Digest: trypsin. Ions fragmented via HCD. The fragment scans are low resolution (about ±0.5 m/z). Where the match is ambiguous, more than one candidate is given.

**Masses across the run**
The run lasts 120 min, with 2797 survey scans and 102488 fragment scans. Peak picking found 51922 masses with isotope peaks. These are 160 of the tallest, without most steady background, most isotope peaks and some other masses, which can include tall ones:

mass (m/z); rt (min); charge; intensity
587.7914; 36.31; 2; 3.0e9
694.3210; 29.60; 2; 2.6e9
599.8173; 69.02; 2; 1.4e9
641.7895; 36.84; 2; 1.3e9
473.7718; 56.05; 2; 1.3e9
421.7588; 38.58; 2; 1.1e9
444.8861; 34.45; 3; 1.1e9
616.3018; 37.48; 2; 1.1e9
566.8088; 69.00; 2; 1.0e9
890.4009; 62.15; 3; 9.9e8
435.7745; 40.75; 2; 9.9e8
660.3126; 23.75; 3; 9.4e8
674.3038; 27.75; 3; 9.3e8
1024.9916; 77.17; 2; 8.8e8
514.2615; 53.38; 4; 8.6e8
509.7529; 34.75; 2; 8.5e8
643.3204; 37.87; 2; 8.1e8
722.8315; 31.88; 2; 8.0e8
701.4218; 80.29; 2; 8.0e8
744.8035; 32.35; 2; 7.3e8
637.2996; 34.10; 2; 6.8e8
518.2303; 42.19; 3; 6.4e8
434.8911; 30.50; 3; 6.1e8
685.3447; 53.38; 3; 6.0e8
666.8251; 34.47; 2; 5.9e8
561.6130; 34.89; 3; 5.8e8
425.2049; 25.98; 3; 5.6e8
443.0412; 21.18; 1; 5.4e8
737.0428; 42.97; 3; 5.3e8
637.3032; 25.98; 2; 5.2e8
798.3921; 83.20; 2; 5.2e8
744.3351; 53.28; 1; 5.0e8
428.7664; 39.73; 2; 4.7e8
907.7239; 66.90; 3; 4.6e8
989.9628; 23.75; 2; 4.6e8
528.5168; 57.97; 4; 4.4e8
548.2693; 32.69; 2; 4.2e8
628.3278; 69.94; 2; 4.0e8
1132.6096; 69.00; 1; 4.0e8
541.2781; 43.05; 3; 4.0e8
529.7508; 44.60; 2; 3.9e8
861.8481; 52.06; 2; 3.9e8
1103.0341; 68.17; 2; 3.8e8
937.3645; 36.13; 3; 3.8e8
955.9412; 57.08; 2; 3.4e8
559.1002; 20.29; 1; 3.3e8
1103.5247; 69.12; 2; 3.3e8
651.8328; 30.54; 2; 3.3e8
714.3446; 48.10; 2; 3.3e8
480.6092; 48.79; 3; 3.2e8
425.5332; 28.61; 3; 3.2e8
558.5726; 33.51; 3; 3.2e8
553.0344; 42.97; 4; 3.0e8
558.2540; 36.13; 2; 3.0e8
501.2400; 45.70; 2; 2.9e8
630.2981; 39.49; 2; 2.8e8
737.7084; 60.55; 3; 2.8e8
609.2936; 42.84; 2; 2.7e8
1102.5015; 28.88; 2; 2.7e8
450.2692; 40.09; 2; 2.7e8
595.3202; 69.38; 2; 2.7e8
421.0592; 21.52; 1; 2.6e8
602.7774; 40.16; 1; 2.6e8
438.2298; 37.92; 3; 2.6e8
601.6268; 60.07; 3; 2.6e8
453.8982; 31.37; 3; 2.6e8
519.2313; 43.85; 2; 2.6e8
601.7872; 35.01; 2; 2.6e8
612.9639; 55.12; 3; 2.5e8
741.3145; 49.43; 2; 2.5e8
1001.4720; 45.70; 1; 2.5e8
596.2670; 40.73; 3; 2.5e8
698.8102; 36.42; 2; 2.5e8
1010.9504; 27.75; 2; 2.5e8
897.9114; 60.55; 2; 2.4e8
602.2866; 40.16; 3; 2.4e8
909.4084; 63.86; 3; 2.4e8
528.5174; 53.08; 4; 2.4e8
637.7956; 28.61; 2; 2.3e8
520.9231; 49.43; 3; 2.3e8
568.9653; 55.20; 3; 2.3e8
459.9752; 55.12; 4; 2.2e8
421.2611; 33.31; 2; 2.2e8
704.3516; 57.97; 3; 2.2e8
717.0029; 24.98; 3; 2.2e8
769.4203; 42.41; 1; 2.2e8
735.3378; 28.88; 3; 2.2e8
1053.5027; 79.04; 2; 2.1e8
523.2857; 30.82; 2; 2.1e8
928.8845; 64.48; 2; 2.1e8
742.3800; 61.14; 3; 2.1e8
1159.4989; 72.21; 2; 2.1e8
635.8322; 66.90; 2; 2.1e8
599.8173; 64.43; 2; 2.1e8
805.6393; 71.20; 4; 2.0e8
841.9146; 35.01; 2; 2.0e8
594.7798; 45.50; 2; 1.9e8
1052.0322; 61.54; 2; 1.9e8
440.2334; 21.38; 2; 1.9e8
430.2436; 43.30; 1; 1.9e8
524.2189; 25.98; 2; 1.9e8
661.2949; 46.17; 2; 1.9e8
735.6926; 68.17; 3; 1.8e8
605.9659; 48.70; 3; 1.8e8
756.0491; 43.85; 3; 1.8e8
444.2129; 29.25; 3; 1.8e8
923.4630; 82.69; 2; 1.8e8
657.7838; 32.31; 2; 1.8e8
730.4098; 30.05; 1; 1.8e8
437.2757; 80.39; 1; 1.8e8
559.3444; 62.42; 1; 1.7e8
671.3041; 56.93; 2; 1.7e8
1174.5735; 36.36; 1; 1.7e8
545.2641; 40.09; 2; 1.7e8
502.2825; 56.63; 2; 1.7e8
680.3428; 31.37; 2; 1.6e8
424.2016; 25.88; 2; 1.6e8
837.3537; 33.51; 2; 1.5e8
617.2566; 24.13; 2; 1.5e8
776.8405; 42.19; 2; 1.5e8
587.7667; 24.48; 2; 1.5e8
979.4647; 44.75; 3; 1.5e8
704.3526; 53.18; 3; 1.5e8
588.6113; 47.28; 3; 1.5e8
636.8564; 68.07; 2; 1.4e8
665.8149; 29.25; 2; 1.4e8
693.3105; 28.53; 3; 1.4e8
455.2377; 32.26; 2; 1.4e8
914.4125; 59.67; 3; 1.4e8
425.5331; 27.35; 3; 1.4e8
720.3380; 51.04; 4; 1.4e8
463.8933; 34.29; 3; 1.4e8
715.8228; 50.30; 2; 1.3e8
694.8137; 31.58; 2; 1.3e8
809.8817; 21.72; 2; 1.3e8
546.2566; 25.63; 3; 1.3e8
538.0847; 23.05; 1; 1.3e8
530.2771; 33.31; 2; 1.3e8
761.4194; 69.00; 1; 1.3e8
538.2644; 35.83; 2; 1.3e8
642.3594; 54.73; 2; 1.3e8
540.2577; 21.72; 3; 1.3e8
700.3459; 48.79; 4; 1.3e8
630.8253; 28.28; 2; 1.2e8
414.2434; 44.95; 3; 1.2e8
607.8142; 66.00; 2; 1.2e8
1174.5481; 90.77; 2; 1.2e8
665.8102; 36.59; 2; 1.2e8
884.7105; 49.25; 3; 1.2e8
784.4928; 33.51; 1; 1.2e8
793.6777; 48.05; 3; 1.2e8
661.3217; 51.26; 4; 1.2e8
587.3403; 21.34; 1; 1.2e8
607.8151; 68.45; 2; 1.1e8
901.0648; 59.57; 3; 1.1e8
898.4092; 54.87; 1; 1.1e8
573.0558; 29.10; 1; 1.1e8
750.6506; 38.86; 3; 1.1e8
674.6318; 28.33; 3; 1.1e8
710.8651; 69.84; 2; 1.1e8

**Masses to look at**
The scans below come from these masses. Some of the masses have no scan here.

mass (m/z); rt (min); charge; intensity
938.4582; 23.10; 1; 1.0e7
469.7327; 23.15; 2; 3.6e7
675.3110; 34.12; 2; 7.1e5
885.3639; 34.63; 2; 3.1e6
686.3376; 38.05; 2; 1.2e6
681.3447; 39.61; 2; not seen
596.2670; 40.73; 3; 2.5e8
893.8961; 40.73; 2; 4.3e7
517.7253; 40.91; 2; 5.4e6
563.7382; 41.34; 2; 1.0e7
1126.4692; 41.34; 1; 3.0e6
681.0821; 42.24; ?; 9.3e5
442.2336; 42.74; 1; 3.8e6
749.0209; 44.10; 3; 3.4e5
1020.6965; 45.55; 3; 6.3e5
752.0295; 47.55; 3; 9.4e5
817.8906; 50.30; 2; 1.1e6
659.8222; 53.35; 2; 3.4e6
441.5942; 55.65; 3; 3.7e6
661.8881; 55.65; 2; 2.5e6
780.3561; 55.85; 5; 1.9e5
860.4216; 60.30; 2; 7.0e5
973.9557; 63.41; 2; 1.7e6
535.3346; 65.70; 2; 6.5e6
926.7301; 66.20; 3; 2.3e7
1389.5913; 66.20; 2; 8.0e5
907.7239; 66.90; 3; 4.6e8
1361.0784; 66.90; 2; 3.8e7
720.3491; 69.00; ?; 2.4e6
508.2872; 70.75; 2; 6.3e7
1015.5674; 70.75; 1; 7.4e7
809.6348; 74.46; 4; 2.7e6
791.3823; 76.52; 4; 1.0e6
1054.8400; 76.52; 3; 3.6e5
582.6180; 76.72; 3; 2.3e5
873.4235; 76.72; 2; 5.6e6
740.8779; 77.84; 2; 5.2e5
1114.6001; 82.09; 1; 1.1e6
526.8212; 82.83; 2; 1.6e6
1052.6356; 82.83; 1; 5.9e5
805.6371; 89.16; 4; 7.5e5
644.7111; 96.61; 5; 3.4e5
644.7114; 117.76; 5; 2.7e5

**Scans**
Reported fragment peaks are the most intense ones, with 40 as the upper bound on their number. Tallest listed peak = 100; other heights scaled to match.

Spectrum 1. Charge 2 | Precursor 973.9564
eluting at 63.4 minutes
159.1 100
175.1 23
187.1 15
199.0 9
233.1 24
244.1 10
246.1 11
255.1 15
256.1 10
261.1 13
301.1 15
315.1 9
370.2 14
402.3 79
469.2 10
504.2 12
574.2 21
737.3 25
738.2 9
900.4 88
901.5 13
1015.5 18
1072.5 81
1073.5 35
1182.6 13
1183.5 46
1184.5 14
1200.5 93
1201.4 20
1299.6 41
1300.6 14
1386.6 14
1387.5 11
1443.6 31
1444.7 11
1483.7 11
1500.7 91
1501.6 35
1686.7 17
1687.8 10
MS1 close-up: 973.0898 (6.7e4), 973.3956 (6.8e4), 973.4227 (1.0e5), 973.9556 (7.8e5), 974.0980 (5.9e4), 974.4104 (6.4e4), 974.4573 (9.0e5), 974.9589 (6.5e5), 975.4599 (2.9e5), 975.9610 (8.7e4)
Best hit: LFWGGSVQGDYYGDGVAR [0.99]
Identified fragments:
y1 175.1
y2 246.1
y4 402.3
y6 574.2
y7 737.3
y8 900.4
y9 1015.5
y10 1072.5
y11 1200.5
y12 1299.6
y13 1386.6
y14 1443.6
y15 1500.7
y16 1686.7
b2 261.1
b4 504.2
y11-17 1183.5
y15-17 1483.7
a2 233.1
a11 or y11-18 1182.6
W immonium 159.1
y7 isotope 738.2
y8 isotope 901.5
y10 isotope 1073.5
y11-17 isotope 1184.5
y11 isotope 1201.4
y12 isotope 1300.6
y13 isotope 1387.5
y14 isotope 1444.7
y15 isotope 1501.6
y16 isotope 1687.8

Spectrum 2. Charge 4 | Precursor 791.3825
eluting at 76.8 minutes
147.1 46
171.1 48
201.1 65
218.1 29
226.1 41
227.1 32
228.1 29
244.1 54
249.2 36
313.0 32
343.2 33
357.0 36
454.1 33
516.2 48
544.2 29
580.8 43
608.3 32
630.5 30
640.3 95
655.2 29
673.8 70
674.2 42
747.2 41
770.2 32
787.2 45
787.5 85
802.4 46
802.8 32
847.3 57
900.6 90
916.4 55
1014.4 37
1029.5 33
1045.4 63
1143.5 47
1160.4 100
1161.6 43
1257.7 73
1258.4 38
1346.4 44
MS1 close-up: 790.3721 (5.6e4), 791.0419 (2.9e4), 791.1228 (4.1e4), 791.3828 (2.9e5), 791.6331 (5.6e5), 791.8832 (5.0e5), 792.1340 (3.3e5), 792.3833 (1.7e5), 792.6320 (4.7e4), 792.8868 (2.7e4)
Best hit: KDPEGLFLQDNIVAEFSVDENGHMSATAK [0.99]
Identified fragments:
y1 147.1
y2 218.1
y6 608.3
y8 802.4
y9 916.4
y10 1045.4
y11 1160.4
y11(2+) 580.8
y13 1346.4
y14(2+) 747.2
y16(2+) 847.3
b2 244.1
b3(2+) 171.1
b6 640.3
b10 1143.5
b11 1257.7
precursor-18(4+) 787.2
y11 isotope 1161.6

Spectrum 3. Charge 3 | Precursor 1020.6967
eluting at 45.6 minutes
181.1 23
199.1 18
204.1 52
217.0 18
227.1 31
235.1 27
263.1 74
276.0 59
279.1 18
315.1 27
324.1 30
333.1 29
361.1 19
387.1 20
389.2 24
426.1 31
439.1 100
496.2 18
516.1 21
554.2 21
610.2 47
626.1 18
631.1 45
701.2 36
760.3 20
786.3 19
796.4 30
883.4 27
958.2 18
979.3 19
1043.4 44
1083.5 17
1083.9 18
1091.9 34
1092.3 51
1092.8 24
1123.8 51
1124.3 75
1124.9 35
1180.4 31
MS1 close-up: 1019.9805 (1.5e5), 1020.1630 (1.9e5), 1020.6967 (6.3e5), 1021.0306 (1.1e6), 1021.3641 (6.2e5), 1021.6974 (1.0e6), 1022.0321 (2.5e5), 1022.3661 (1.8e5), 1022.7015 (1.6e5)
Best hit: FDYC(cam)DIPEC(cam)EDEC(cam)M(ox)HC(cam)SGENYEGK [0.98]
Identified fragments:
y2 204.1
y3 333.1
y4 496.2
y5 610.2
y7 796.4
y8 883.4
y9 1043.4
y10 1180.4
y18(2+) 1124.3
b2 263.1
b3 426.1
b5 701.2
y3-18 315.1
a2 235.1
a6 786.3

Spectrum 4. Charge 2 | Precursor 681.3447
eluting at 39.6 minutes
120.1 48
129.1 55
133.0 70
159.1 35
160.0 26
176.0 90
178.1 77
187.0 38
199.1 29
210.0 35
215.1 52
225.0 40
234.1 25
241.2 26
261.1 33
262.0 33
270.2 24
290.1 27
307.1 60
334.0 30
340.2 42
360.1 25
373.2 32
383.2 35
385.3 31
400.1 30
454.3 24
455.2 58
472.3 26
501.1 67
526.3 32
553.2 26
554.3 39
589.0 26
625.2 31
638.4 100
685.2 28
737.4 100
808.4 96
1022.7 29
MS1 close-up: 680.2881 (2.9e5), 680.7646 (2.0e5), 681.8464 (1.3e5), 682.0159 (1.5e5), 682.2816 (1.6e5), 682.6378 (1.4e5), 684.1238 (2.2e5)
Best hit: (pyro)-QEVDVAVHTPQR [0.99]
Identified fragments:
y3 400.1
y5 638.4
y6 737.4
y7 808.4
y8(2+) 454.3
y9 1022.7
b2 241.2
b3 340.2
b4 455.2
b5 554.3
b6 625.2
y6-18(2+) 360.1
a5 526.3

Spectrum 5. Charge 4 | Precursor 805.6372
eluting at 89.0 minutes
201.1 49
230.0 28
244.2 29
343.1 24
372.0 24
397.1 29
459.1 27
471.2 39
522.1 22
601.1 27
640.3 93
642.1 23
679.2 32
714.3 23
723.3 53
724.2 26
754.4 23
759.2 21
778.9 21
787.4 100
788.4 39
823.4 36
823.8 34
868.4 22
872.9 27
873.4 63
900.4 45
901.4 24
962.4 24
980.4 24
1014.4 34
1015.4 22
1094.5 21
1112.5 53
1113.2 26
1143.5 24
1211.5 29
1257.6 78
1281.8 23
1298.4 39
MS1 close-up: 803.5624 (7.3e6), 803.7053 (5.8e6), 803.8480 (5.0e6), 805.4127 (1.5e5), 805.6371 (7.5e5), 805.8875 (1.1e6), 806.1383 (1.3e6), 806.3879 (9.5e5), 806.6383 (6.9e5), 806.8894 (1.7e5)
Best hit: unassigned

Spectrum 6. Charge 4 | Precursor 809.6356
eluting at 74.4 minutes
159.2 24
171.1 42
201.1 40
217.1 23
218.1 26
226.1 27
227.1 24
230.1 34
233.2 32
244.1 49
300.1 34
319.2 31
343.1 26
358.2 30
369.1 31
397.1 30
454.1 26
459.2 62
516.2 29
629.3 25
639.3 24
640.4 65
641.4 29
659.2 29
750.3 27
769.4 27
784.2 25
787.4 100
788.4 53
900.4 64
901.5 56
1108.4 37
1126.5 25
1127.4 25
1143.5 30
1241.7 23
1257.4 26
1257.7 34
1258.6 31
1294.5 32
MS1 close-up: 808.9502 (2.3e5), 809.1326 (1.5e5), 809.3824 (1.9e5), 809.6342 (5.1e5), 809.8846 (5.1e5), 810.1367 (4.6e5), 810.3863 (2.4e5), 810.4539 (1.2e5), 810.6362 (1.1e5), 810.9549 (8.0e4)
Best hit: KDPEGLFLQDNIVAEFSVDENGH(cam)M(ox)SATAK [0.20]; or KDPEGLFLQDNIVAEFSVD(cam)ENGHM(ox)SATAK [0.05]; or KDPEGLFLQDNIVAEFSVDE(cam)NGHM(ox)SATAK [0.05]
The fragments leave the site open.
Identified fragments, assuming the first:
y2 218.1
y3 319.2
y14(2+) 784.2
b2 244.1
b3(2+) 171.1
b6 640.4
b7 787.4
b8 900.4
b10 1143.5
b11 1257.7
b11(2+) 629.3
b2-18 226.1
b7-18 769.4
b10-17 1126.5
b6 isotope 641.4
b7 isotope 788.4
b11 isotope 1258.6

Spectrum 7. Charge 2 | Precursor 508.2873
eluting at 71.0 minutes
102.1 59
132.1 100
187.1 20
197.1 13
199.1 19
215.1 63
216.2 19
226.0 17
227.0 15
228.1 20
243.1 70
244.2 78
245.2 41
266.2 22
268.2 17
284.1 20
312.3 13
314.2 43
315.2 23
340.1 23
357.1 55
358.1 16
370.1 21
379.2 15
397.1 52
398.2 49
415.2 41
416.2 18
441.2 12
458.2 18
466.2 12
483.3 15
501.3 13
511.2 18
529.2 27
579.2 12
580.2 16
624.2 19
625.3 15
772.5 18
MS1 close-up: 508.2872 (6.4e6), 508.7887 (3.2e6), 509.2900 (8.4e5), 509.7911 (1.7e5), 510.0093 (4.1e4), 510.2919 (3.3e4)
Best hit: LEATINELI [0.90]
Identified fragments:
y1 132.1
b2 243.1
b3 314.2
b4 415.2
a2 215.1

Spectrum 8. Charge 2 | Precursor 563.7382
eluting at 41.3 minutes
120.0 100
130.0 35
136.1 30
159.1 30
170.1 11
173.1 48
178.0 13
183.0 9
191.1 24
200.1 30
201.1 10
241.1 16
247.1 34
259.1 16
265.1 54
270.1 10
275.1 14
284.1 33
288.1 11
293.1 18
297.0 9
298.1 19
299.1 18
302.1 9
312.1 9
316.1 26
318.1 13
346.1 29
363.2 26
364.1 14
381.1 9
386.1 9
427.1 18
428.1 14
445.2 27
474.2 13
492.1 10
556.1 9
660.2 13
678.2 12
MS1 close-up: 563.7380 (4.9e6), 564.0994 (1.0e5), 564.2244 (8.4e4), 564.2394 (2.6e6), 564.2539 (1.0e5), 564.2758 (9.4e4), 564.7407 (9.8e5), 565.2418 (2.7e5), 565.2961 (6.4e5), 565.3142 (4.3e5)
Best hit: EYAQWEEAT [0.99]
Identified fragments:
y1 120.0
y2 191.1
b2 293.1
b4 492.1
b5 678.2
y2-18 173.1
y3-18 302.1
b2-18 275.1
b3-18 346.1
b4-18 474.2
b5-18 660.2
a2 265.1
Y immonium 136.1
W immonium 159.1

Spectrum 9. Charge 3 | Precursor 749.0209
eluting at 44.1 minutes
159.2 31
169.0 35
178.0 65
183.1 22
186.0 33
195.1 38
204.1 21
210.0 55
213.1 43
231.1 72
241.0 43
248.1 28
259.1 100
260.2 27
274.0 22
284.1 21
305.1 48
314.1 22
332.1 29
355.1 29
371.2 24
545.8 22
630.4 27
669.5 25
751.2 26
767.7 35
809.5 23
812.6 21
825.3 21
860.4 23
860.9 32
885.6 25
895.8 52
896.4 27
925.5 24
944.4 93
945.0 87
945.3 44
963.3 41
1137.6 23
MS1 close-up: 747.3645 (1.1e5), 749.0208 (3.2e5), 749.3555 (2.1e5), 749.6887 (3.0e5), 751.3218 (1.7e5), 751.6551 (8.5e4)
Best hit: EEVPAADLSDRVPDTESETK(cam) [0.15]; or EEVPAADLSDRVPDTE(cam)SETK [0.10]; or EEVPAADLSDRVPDTESE(cam)TK [0.10]
The fragments leave the site open.
Identified fragments, assuming the first:
y1 204.1
y2 305.1
y6 751.2
y8 963.3
y13(2+) 767.7
y15(2+) 860.9
y16(2+) 895.8
y17(2+) 944.4
b2 259.1
b8 825.3
y1-18 186.0
b2-18 241.0
a2 231.1

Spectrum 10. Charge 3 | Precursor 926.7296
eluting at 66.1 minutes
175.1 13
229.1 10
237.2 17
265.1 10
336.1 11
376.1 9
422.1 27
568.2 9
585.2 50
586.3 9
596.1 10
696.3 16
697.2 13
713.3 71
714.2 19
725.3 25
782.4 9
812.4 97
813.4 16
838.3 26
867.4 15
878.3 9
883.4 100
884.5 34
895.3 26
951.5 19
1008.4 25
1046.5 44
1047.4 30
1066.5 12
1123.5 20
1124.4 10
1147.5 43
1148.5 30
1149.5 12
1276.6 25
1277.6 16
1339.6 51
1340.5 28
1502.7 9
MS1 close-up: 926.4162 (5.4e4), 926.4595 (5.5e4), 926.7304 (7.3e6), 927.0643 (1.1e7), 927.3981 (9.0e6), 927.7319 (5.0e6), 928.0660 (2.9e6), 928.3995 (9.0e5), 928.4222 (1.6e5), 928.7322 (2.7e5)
Best hit: no confident match

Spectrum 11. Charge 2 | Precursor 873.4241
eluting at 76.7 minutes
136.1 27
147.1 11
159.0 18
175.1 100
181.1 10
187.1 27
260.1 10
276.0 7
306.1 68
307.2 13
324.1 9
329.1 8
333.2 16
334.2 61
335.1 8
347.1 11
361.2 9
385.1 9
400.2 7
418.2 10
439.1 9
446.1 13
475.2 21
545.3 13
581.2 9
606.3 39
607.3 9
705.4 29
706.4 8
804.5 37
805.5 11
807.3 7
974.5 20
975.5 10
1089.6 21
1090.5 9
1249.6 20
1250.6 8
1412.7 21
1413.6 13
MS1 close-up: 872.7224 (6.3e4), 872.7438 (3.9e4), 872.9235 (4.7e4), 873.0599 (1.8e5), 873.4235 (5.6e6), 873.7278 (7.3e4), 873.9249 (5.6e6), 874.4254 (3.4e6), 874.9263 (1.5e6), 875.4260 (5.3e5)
Best hit: FWYC(cam)DGIVVMNTLK [0.99]
Identified fragments:
y1 147.1
y2 260.1
y3 361.2
y4 475.2
y5 606.3
y6 705.4
y7 804.5
y9 974.5
y10 1089.6
y10(2+) 545.3
y11 1249.6
y12 1412.7
b2 334.2
a2 306.1
Y immonium 136.1
W immonium 159.0
y5 isotope 607.3
y6 isotope 706.4
y7 isotope 805.5
y9 isotope 975.5
y10 isotope 1090.5
y11 isotope 1250.6
y12 isotope 1413.6

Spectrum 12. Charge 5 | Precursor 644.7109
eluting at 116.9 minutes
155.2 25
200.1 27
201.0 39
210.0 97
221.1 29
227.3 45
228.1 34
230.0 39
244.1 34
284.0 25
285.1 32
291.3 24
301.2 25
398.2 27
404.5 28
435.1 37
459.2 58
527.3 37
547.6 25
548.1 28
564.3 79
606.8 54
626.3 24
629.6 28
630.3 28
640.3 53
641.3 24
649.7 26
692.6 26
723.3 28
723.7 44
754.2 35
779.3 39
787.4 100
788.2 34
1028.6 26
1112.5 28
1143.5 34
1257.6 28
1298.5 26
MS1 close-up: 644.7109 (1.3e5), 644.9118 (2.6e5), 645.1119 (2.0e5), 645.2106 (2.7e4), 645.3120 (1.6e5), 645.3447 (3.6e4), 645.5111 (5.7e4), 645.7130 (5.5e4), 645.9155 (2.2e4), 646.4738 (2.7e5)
Best hit: KDPEGLFLQDNIVAE(cam)FSVDENGHMSATAK [0.15]; or KDPEGLFLQDNIVAEFSVDENGHM(cam)SATAK [0.05]; or KDPEGLFLQDNIVAEFSVDENGH(cam)MSATAK [0.05]
The fragments leave the site open.
Identified fragments, assuming the first:
y12(2+) 630.3
b2 244.1
b5 527.3
b6 640.3
b7 787.4
b9 1028.6
b10 1143.5
b11 1257.6
b11(2+) 629.6
y2-18 200.1
y3-18 301.2
b6 isotope 641.3

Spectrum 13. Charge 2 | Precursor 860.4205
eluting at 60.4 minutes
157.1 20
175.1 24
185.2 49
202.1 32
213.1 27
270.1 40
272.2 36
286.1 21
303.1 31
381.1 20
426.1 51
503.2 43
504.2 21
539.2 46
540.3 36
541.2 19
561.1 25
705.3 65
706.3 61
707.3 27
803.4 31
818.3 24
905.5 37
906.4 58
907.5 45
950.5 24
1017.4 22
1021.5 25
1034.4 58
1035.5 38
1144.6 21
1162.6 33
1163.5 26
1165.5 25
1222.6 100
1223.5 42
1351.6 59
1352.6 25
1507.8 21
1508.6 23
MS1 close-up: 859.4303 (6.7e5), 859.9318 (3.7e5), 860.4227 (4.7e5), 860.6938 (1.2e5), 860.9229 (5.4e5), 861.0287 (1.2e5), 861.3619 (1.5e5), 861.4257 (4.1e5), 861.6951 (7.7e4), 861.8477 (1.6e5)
Best hit: VLGVEGGSAFLEC(cam)EPR [0.99]
Identified fragments:
y1 175.1
y2 272.2
y4 561.1
y6 803.4
y7 950.5
y8 1021.5
y10 1165.5
y11 1222.6
y12 1351.6
y14 1507.8
b2 213.1
b3 270.1
y1-18 157.1
a2 185.2
y11 isotope 1223.5
y12 isotope 1352.6
y14 isotope 1508.6

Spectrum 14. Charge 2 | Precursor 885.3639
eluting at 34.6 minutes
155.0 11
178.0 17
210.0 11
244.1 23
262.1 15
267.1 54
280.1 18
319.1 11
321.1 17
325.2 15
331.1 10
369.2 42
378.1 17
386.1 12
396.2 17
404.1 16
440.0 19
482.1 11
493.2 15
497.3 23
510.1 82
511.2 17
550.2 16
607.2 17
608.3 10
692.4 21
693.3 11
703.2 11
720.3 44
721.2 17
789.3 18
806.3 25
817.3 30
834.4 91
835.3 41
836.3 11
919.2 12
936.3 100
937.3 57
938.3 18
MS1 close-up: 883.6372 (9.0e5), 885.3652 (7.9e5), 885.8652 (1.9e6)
Best hit: HEENPINPGVDQC(cam)C(cam)T [0.99]
Identified fragments:
y2 280.1
y3 440.0
y8 936.3
b2 267.1
b3 396.2
b4 510.1
b5 607.2
b6 720.3
b7 834.4
y2-18 262.1
y4-18 550.2
b3-18 378.1
b4-17 493.2
b7-17 817.3
a6 692.4
a7 806.3
b4 isotope 511.2
b6 isotope 721.2
b7 isotope 835.3
y8 isotope 937.3

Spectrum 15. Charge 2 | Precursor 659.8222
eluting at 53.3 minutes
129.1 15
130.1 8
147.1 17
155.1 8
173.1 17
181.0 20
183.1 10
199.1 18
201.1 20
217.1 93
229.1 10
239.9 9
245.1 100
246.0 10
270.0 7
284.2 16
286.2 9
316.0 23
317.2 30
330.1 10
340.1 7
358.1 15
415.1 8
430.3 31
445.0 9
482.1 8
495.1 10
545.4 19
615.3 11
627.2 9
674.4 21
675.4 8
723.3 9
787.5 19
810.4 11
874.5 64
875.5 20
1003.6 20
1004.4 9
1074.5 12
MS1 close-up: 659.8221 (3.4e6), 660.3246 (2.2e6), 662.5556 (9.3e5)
Best hit: DEAESIEDLGIK [0.99]
Identified fragments:
y1 147.1
y3 317.2
y4 430.3
y5 545.4
y6 674.4
y7 787.5
y8 874.5
y9 1003.6
y10 1074.5
b2 245.1
b3 316.0
b4 445.0
y1-18 129.1
b6-18 627.2
a2 217.1
y6 isotope 675.4
y8 isotope 875.5
y9 isotope 1004.4

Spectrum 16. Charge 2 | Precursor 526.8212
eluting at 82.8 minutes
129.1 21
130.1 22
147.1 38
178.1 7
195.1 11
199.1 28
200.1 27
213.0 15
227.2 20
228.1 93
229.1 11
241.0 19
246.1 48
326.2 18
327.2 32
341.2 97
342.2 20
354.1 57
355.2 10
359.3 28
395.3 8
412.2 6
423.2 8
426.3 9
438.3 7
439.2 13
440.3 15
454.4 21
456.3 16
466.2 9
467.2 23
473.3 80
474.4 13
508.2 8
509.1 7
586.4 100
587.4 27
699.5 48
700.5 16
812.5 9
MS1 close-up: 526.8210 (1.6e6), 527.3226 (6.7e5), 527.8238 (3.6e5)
Best hit: (pyro)-QELLINLVK [0.99]
Identified fragments:
y1 147.1
y2 246.1
y3 359.3
y4 473.3
y5 586.4
y6 699.5
y7 812.5
b2 241.0
b3 354.1
b4 467.2
y1-18 129.1
y1-17 130.1
y2-18 228.1
y3-18 341.2
y4-17 456.3
a2 213.0
a3 326.2
b3 isotope 355.2
y4 isotope 474.4
y5 isotope 587.4
y6 isotope 700.5

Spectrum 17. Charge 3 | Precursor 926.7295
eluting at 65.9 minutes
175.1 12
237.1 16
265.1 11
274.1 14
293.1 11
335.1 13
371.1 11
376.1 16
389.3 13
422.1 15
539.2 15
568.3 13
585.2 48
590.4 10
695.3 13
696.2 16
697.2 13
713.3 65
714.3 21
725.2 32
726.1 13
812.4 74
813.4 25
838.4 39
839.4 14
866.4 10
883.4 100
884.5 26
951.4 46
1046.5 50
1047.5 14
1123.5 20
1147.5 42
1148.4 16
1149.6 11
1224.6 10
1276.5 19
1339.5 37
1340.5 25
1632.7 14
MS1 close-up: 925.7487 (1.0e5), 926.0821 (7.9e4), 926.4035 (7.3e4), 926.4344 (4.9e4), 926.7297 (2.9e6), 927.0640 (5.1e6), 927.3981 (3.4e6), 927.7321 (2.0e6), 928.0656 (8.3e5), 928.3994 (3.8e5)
Best hit: GNDDHWIID(cam)TDYETYAVQYSC(cam)R [0.70]; or GNDDHWIIDTD(cam)YETYAVQYSC(cam)R [0.05]
The fragments leave the site open.
Identified fragments, assuming the first:
y1 175.1
y2 335.1
y3 422.1
y4 585.2
y4(2+) 293.1
y5 713.3
y6 812.4
y7 883.4
y8 1046.5
y9 1147.5
y10 1276.5
b5 539.2
b6 725.2
b7 838.4
b8 951.4
b9 1123.5
b10 1224.6
b11 1339.5
y4-17 568.3
y5-18 695.3
y5-17 696.2
y7-17 866.4
y5 isotope 714.3
b6 isotope 726.1
y6 isotope 813.4
b7 isotope 839.4
y7 isotope 884.5
y8 isotope 1047.5
y9 isotope 1148.4
b11 isotope 1340.5

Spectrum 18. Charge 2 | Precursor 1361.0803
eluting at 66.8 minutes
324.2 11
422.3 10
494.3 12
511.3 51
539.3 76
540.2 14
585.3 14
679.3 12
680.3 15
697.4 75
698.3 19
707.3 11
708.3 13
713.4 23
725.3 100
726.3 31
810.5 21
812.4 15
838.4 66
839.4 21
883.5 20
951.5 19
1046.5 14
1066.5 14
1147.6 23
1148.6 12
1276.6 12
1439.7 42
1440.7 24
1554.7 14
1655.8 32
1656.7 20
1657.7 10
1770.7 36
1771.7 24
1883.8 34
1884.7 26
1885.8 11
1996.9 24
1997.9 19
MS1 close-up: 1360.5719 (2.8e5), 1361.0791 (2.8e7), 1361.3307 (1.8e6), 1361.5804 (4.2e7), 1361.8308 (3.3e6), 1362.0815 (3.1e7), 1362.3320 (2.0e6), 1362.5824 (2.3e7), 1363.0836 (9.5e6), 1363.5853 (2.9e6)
Best hit: GNDDHWIIDTDYETYAVQYSC(cam)R [0.99]
Identified fragments:
y3 422.3
y4 585.3
y5 713.4
y6 812.4
y7 883.5
y8 1046.5
y9 1147.6
y10 1276.6
y11 1439.7
y12 1554.7
y13 1655.8
y14 1770.7
y15 1883.8
y16 1996.9
b5 539.3
b6 725.3
b7 838.4
b8 951.5
b9 1066.5
b6-18 707.3
b6-17 708.3
a5 511.3
a6 697.4
a7 810.5
b5 isotope 540.2
b6 isotope 726.3
b7 isotope 839.4
y9 isotope 1148.6
y11 isotope 1440.7
y13 isotope 1656.7
y14 isotope 1771.7
y15 isotope 1884.7
y16 isotope 1997.9

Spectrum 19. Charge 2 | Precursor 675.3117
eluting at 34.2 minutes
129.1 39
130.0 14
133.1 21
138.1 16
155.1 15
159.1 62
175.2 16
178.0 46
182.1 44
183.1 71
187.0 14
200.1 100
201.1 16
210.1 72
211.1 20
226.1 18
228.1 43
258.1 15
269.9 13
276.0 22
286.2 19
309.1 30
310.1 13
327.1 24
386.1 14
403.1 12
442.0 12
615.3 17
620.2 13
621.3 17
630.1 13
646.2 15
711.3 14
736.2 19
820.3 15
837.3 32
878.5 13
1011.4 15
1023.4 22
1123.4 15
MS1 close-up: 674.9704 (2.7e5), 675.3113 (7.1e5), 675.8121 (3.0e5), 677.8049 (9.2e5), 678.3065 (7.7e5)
Best hit: QVVWTDKDC(cam)QA [0.99]
Identified fragments:
y5 621.3
y6 736.2
y7 837.3
y8 1023.4
b2 228.1
b3 327.1
y7-17 820.3
b2-18 210.1
b6-18 711.3
a2 or y2-18 200.1
W immonium 159.1

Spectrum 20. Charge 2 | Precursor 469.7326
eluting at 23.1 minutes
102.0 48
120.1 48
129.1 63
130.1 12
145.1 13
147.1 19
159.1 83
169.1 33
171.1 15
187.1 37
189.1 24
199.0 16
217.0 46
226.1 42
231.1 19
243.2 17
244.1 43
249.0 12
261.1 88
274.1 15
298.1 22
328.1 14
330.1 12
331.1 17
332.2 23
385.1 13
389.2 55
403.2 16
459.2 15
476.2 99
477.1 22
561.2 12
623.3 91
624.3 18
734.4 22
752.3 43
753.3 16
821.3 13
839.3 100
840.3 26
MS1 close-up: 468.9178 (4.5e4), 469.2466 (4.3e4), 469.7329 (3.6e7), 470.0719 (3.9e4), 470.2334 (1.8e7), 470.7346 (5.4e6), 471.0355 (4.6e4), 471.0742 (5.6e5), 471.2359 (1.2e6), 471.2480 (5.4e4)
Best hit: VSEFSGANK [0.99]
Identified fragments:
y1 147.1
y2 261.1
y3 332.2
y4 389.2
y5 476.2
y6 623.3
y7 752.3
y8 839.3
b2 187.1
y1-18 129.1
y2-18 243.2
y2-17 244.1
y5-17 459.2
y7-18 734.4
y8-18 821.3
b2-18 169.1
b3-18 298.1
a2 159.1
F immonium 120.1
y5 isotope 477.1
y6 isotope 624.3
y7 isotope 753.3
y8 isotope 840.3

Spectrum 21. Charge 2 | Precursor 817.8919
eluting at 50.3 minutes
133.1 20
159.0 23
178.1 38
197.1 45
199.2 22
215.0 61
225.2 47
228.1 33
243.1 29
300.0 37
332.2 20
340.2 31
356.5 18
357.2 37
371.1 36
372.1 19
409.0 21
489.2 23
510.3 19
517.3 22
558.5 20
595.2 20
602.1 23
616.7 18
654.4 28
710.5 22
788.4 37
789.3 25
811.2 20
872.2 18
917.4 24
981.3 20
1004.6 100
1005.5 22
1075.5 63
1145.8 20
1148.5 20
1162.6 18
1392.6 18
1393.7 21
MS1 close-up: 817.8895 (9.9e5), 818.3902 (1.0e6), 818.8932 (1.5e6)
Best hit: EIDDSASESVLDQVK [0.99]
Identified fragments:
y4 489.2
y7 788.4
y8 917.4
y9 1004.6
y10 1075.5
y11 1162.6
y13 1392.6
b2 243.1
y2-18 228.1
y3-17 357.2
b2-18 225.2
b3-18 340.2
a2 215.0
y9 isotope 1005.5

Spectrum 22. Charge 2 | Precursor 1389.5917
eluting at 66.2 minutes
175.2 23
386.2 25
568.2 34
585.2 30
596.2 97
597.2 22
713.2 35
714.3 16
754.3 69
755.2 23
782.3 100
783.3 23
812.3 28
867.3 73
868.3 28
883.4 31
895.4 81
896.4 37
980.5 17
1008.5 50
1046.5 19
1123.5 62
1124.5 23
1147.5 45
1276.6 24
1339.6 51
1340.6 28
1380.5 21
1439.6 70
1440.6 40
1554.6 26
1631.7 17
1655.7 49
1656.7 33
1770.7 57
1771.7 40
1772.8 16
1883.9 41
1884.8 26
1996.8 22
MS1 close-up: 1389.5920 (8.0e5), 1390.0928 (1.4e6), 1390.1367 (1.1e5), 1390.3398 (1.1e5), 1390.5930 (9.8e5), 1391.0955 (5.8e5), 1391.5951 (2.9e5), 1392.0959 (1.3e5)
Best hit: GNDDH(cam)WIIDTDYETYAVQYSC(cam)R [0.30]; or (cam)-GNDDHWIIDTDYETYAVQYSC(cam)R [0.25]; or GND(cam)DHWIIDTDYETYAVQYSC(cam)R [0.10]; or GNDD(cam)HWIIDTDYETYAVQYSC(cam)R [0.10]
The fragments leave the site open.
Identified fragments, assuming the first:
y1 175.2
y4 585.2
y5 713.2
y6 812.3
y7 883.4
y8 1046.5
y9 1147.5
y10 1276.6
y11 1439.6
y12 1554.6
y13 1655.7
y14 1770.7
y15 1883.9
y16 1996.8
b5 596.2
b6 782.3
b7 895.4
b8 1008.5
b9 1123.5
b11 1339.6
b13 1631.7
a6 754.3
a8 980.5
a5 or y4-17 568.2
a7 or b14(2+) 867.3
precursor-18(2+) 1380.5
b5 isotope 597.2
y5 isotope 714.3
b6 isotope 783.3
b7 isotope 896.4
b9 isotope 1124.5
b11 isotope 1340.6
y11 isotope 1440.6
y13 isotope 1656.7
y14 isotope 1771.7
y15 isotope 1884.8

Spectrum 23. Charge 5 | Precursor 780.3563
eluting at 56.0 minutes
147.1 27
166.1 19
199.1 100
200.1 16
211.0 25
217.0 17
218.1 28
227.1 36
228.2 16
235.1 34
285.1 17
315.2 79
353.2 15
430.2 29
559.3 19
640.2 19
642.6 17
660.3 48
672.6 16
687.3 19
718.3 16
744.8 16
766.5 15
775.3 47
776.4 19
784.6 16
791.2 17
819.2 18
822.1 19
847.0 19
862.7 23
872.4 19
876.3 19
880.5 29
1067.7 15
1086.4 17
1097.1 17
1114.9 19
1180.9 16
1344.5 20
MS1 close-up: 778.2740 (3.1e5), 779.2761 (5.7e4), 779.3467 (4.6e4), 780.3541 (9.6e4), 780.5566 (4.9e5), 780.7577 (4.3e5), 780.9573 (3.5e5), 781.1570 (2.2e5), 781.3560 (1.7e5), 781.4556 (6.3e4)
Best hit: unidentified

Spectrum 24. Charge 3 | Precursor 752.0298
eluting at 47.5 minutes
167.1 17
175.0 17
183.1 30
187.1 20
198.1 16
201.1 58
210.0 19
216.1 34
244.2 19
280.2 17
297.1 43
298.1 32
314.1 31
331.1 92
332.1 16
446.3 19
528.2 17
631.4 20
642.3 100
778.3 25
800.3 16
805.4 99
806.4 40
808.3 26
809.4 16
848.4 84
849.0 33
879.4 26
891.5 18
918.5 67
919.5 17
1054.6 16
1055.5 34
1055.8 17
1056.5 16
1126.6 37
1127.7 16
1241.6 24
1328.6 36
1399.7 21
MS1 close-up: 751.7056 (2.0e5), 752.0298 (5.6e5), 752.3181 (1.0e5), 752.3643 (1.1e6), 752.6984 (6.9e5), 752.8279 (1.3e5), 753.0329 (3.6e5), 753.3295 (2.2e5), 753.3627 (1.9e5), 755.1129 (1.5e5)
Best hit: EVSQDPAQASDAHIYPVDVGR [0.99]
Identified fragments:
y1 175.0
y3 331.1
y4 446.3
y6 642.3
y7 805.4
y8 918.5
y9 1055.5
y10 1126.6
y11 1241.6
y12 1328.6
y13 1399.7
y15(2+) 800.3
y16(2+) 848.4
b5(2+) 280.2
a2 201.1
y5-17 or y9(2+) 528.2
y7 isotope 806.4
y8 isotope 919.5
y10 isotope 1127.7

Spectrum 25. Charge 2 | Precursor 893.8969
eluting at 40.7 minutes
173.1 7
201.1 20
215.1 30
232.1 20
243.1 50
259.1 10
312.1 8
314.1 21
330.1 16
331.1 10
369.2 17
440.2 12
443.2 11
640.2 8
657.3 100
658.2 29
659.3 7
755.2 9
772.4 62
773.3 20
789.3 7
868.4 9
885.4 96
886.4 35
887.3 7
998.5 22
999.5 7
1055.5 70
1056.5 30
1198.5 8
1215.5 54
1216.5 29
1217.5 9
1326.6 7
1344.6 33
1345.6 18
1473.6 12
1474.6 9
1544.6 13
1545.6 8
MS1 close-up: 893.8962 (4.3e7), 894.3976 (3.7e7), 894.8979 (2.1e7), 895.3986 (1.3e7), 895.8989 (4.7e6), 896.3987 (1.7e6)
Best hit: LEAEEC(cam)GILDGC(cam)AHGR [0.99]
Identified fragments:
y2 232.1
y3 369.2
y4 440.2
y6 657.3
y7 772.4
y8 885.4
y9 998.5
y10 1055.5
y11 1215.5
y12 1344.6
y13 1473.6
y14 1544.6
b2 243.1
b3 314.1
b4 443.2
b7 789.3
y6-17 640.2
y7-17 755.2
y8-17 868.4
y11-17 1198.5
y12-18 1326.6
a2 or y2-17 215.1
y6 isotope 658.2
y7 isotope 773.3
y8 isotope 886.4
y9 isotope 999.5
y10 isotope 1056.5
y11 isotope 1216.5
y12 isotope 1345.6
y13 isotope 1474.6
y14 isotope 1545.6

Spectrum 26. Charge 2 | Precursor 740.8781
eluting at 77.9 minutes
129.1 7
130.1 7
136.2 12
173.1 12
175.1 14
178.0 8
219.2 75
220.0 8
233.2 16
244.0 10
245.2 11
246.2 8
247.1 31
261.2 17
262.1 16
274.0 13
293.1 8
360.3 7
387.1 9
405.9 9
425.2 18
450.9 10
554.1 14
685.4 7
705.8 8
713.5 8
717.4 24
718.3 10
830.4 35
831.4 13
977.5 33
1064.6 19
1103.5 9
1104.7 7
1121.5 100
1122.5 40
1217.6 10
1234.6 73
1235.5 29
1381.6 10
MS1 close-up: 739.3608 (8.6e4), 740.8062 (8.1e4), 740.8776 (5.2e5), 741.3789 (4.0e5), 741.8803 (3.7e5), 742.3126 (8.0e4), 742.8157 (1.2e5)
Best hit: VFLGSFLYEYSR [0.99]
Identified fragments:
y1 175.1
y3 425.2
y4 554.1
y5 717.4
y6 830.4
y7 977.5
y8 1064.6
y9 1121.5
y10 1234.6
y11 1381.6
b2 247.1
b3 360.3
y9-18 1103.5
y10-17 1217.6
a2 219.2
Y immonium 136.2
y5 isotope 718.3
y6 isotope 831.4
y9-18 isotope 1104.7
y9 isotope 1122.5
y10 isotope 1235.5

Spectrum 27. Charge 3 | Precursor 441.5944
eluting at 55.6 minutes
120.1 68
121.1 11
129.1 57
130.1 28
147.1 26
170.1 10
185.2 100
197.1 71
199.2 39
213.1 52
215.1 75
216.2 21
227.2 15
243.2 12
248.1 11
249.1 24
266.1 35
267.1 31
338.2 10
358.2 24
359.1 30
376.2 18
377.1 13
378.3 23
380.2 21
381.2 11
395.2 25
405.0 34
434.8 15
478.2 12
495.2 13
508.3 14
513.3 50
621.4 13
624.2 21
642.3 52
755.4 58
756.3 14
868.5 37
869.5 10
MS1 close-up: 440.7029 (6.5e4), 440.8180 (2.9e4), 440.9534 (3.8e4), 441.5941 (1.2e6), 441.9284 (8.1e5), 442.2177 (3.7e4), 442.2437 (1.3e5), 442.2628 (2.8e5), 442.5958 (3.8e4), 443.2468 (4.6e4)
Best hit: EILVLLEHQTK [0.99]
Identified fragments:
y1 147.1
y2 248.1
y3 376.2
y4 513.3
y5 642.3
y6 755.4
y6(2+) 378.3
y7 868.5
y7(2+) 434.8
b2 243.2
y1-18 129.1
y3-18 358.2
y4-18 495.2
b3-18 338.2
a2 215.1
y6 isotope 756.3
y7 isotope 869.5

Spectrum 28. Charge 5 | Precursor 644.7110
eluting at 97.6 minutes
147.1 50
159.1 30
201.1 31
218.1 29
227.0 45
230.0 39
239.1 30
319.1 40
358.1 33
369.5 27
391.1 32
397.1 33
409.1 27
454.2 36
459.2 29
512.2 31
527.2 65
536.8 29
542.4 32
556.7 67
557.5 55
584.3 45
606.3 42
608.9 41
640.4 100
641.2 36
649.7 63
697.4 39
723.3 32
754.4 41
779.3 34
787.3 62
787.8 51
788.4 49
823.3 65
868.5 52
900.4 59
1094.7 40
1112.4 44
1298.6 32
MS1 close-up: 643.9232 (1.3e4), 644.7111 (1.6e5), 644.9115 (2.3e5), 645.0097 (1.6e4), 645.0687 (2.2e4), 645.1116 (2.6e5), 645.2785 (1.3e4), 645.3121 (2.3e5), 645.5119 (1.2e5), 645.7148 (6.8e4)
Best hit: unknown

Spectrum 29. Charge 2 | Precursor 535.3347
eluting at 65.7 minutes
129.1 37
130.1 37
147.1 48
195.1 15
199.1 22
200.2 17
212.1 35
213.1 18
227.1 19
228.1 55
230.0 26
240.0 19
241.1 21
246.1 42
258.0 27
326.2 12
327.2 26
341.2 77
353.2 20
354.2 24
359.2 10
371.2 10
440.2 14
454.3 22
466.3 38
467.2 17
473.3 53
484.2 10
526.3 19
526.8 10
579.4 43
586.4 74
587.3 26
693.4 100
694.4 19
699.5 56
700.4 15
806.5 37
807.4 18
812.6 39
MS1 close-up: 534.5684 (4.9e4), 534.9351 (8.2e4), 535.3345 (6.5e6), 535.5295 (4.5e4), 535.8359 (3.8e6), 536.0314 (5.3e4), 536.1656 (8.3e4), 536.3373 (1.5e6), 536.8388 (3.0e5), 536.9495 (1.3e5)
Compared with scan 16, this peptide measures about 17.03 Da heavier. The peaks in common include that scan's y1, y2, y3, y4, y5, y6 and y7. Shifted by that mass: scan 16's b2 to 258.0, b3 to 371.2, b4 to 484.2.
Best hit: QELLINLVK [0.99]
Identified fragments:
y1 147.1
y2 246.1
y3 359.2
y4 473.3
y5 586.4
y6 699.5
y7 812.6
b2 258.0
b3 371.2
b4 484.2
y1-18 129.1
y2-18 228.1
y3-18 341.2
b2-18 240.0
b2-17 241.1
b3-18 353.2
b3-17 354.2
b4-18 466.3
b6-18 693.4
b7-18 806.5
a2 230.0
precursor-18(2+) 526.3
y5 isotope 587.3
b6-18 isotope 694.4
y6 isotope 700.4
b7-18 isotope 807.4

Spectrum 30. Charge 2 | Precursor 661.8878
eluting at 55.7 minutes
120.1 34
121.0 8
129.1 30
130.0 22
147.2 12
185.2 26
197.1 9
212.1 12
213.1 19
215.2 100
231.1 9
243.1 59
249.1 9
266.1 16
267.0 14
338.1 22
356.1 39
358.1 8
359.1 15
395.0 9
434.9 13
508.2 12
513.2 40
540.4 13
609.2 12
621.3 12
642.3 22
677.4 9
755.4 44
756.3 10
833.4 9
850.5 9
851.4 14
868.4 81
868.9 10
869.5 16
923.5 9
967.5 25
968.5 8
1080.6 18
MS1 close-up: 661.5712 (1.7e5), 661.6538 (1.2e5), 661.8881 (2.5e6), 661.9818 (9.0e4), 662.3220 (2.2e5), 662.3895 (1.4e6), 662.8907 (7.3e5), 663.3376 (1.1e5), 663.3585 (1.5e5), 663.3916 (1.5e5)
Same neutral mass as scan 27, in a different charge state and at about the same time. Recurring here: scan 27's b2, y1, y4, y5, y6, y7 and y7(2+).
Best hit: EILVLLEHQTK [0.99]
Identified fragments:
y1 147.2
y4 513.2
y5 642.3
y6 755.4
y7 868.4
y7(2+) 434.9
y8 967.5
y9 1080.6
b2 243.1
b3 356.1
y1-18 129.1
y2-17 231.1
y3-18 358.1
y3-17 359.1
y7-18 850.5
y7-17 851.4
b3-18 338.1
a2 215.2
y6 isotope 756.3
y8 isotope 968.5

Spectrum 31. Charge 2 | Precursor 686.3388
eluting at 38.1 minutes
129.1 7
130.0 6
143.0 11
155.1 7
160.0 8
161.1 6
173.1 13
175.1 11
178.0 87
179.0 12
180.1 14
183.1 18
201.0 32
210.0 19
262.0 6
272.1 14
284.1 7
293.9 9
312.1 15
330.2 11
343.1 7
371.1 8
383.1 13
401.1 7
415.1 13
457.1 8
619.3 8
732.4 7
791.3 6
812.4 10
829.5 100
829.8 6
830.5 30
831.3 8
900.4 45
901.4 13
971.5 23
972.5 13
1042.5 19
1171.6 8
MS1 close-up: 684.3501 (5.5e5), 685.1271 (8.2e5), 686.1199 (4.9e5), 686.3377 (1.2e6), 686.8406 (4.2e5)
Best hit: EAEAAAPLC(cam)VNAR [0.99]
Identified fragments:
y1 175.1
y5 619.3
y6 732.4
y7 829.5
y7(2+) 415.1
y8 900.4
y9 971.5
y10 1042.5
y11 1171.6
b2 201.0
b3 330.2
b4 401.1
y3-17 343.1
y7-17 812.4
b2-18 183.1
b3-18 312.1
b4-18 383.1
a2 173.1
y8 isotope 901.4
y9 isotope 972.5

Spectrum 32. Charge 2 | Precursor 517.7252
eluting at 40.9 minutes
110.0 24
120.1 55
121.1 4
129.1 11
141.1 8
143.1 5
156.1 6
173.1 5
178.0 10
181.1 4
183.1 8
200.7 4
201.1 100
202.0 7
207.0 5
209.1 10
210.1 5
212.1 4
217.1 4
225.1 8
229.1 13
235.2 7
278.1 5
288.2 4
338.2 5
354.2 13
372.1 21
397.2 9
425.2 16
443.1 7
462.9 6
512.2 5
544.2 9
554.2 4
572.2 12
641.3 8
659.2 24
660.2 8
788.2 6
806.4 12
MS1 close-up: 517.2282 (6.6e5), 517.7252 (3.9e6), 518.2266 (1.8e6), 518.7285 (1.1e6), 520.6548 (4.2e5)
Best hit: DLFSEAHSE [0.99]
Identified fragments:
y2 235.2
y3 372.1
y4 443.1
y5 572.2
y6 659.2
y7 806.4
b2 229.1
y2-18 217.1
y3-18 354.2
y4-18 425.2
y5-18 554.2
y6-18 641.3
y7-18 788.2
a2 201.1
H immonium 110.0
F immonium 120.1
y6 isotope 660.2

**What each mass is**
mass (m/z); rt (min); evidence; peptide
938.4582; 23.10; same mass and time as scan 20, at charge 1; VSEFSGANK
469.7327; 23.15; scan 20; VSEFSGANK
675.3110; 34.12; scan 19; QVVWTDKDC(cam)QA
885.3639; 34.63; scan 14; HEENPINPGVDQC(cam)C(cam)T
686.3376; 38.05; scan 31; EAEAAAPLC(cam)VNAR
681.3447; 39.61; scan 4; (pyro)-QEVDVAVHTPQR
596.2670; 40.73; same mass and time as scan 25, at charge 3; LEAEEC(cam)GILDGC(cam)AHGR
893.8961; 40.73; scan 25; LEAEEC(cam)GILDGC(cam)AHGR
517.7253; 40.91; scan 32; DLFSEAHSE
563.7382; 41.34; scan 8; EYAQWEEAT
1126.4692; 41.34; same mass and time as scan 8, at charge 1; EYAQWEEAT
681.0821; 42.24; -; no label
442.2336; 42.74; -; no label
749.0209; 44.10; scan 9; EEVPAADLSDRVPDTESETK(cam) (only a guess)
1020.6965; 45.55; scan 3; FDYC(cam)DIPEC(cam)EDEC(cam)M(ox)HC(cam)SGENYEGK
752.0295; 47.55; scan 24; EVSQDPAQASDAHIYPVDVGR
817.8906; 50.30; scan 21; EIDDSASESVLDQVK
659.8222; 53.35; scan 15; DEAESIEDLGIK
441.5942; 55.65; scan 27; EILVLLEHQTK
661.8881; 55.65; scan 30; EILVLLEHQTK
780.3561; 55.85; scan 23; no label
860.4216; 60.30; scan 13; VLGVEGGSAFLEC(cam)EPR
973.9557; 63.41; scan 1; LFWGGSVQGDYYGDGVAR
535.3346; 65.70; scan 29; QELLINLVK
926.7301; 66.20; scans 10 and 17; GNDDHWIID(cam)TDYETYAVQYSC(cam)R (uncertain)
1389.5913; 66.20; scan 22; GNDDH(cam)WIIDTDYETYAVQYSC(cam)R (only a guess)
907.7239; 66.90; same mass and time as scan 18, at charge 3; GNDDHWIIDTDYETYAVQYSC(cam)R
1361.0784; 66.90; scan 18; GNDDHWIIDTDYETYAVQYSC(cam)R
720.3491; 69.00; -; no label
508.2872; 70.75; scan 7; LEATINELI
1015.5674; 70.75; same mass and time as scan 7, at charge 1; LEATINELI
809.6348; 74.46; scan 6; KDPEGLFLQDNIVAEFSVDENGH(cam)M(ox)SATAK (only a guess)
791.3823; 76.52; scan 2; KDPEGLFLQDNIVAEFSVDENGHMSATAK
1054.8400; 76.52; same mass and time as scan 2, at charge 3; KDPEGLFLQDNIVAEFSVDENGHMSATAK
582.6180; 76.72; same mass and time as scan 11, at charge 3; FWYC(cam)DGIVVMNTLK
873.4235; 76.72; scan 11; FWYC(cam)DGIVVMNTLK
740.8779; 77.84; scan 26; VFLGSFLYEYSR
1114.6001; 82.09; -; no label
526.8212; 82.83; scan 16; (pyro)-QELLINLVK
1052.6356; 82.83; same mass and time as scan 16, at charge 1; (pyro)-QELLINLVK
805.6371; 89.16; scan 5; no label
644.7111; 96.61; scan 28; no label
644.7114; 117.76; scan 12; KDPEGLFLQDNIVAE(cam)FSVDENGHMSATAK (only a guess)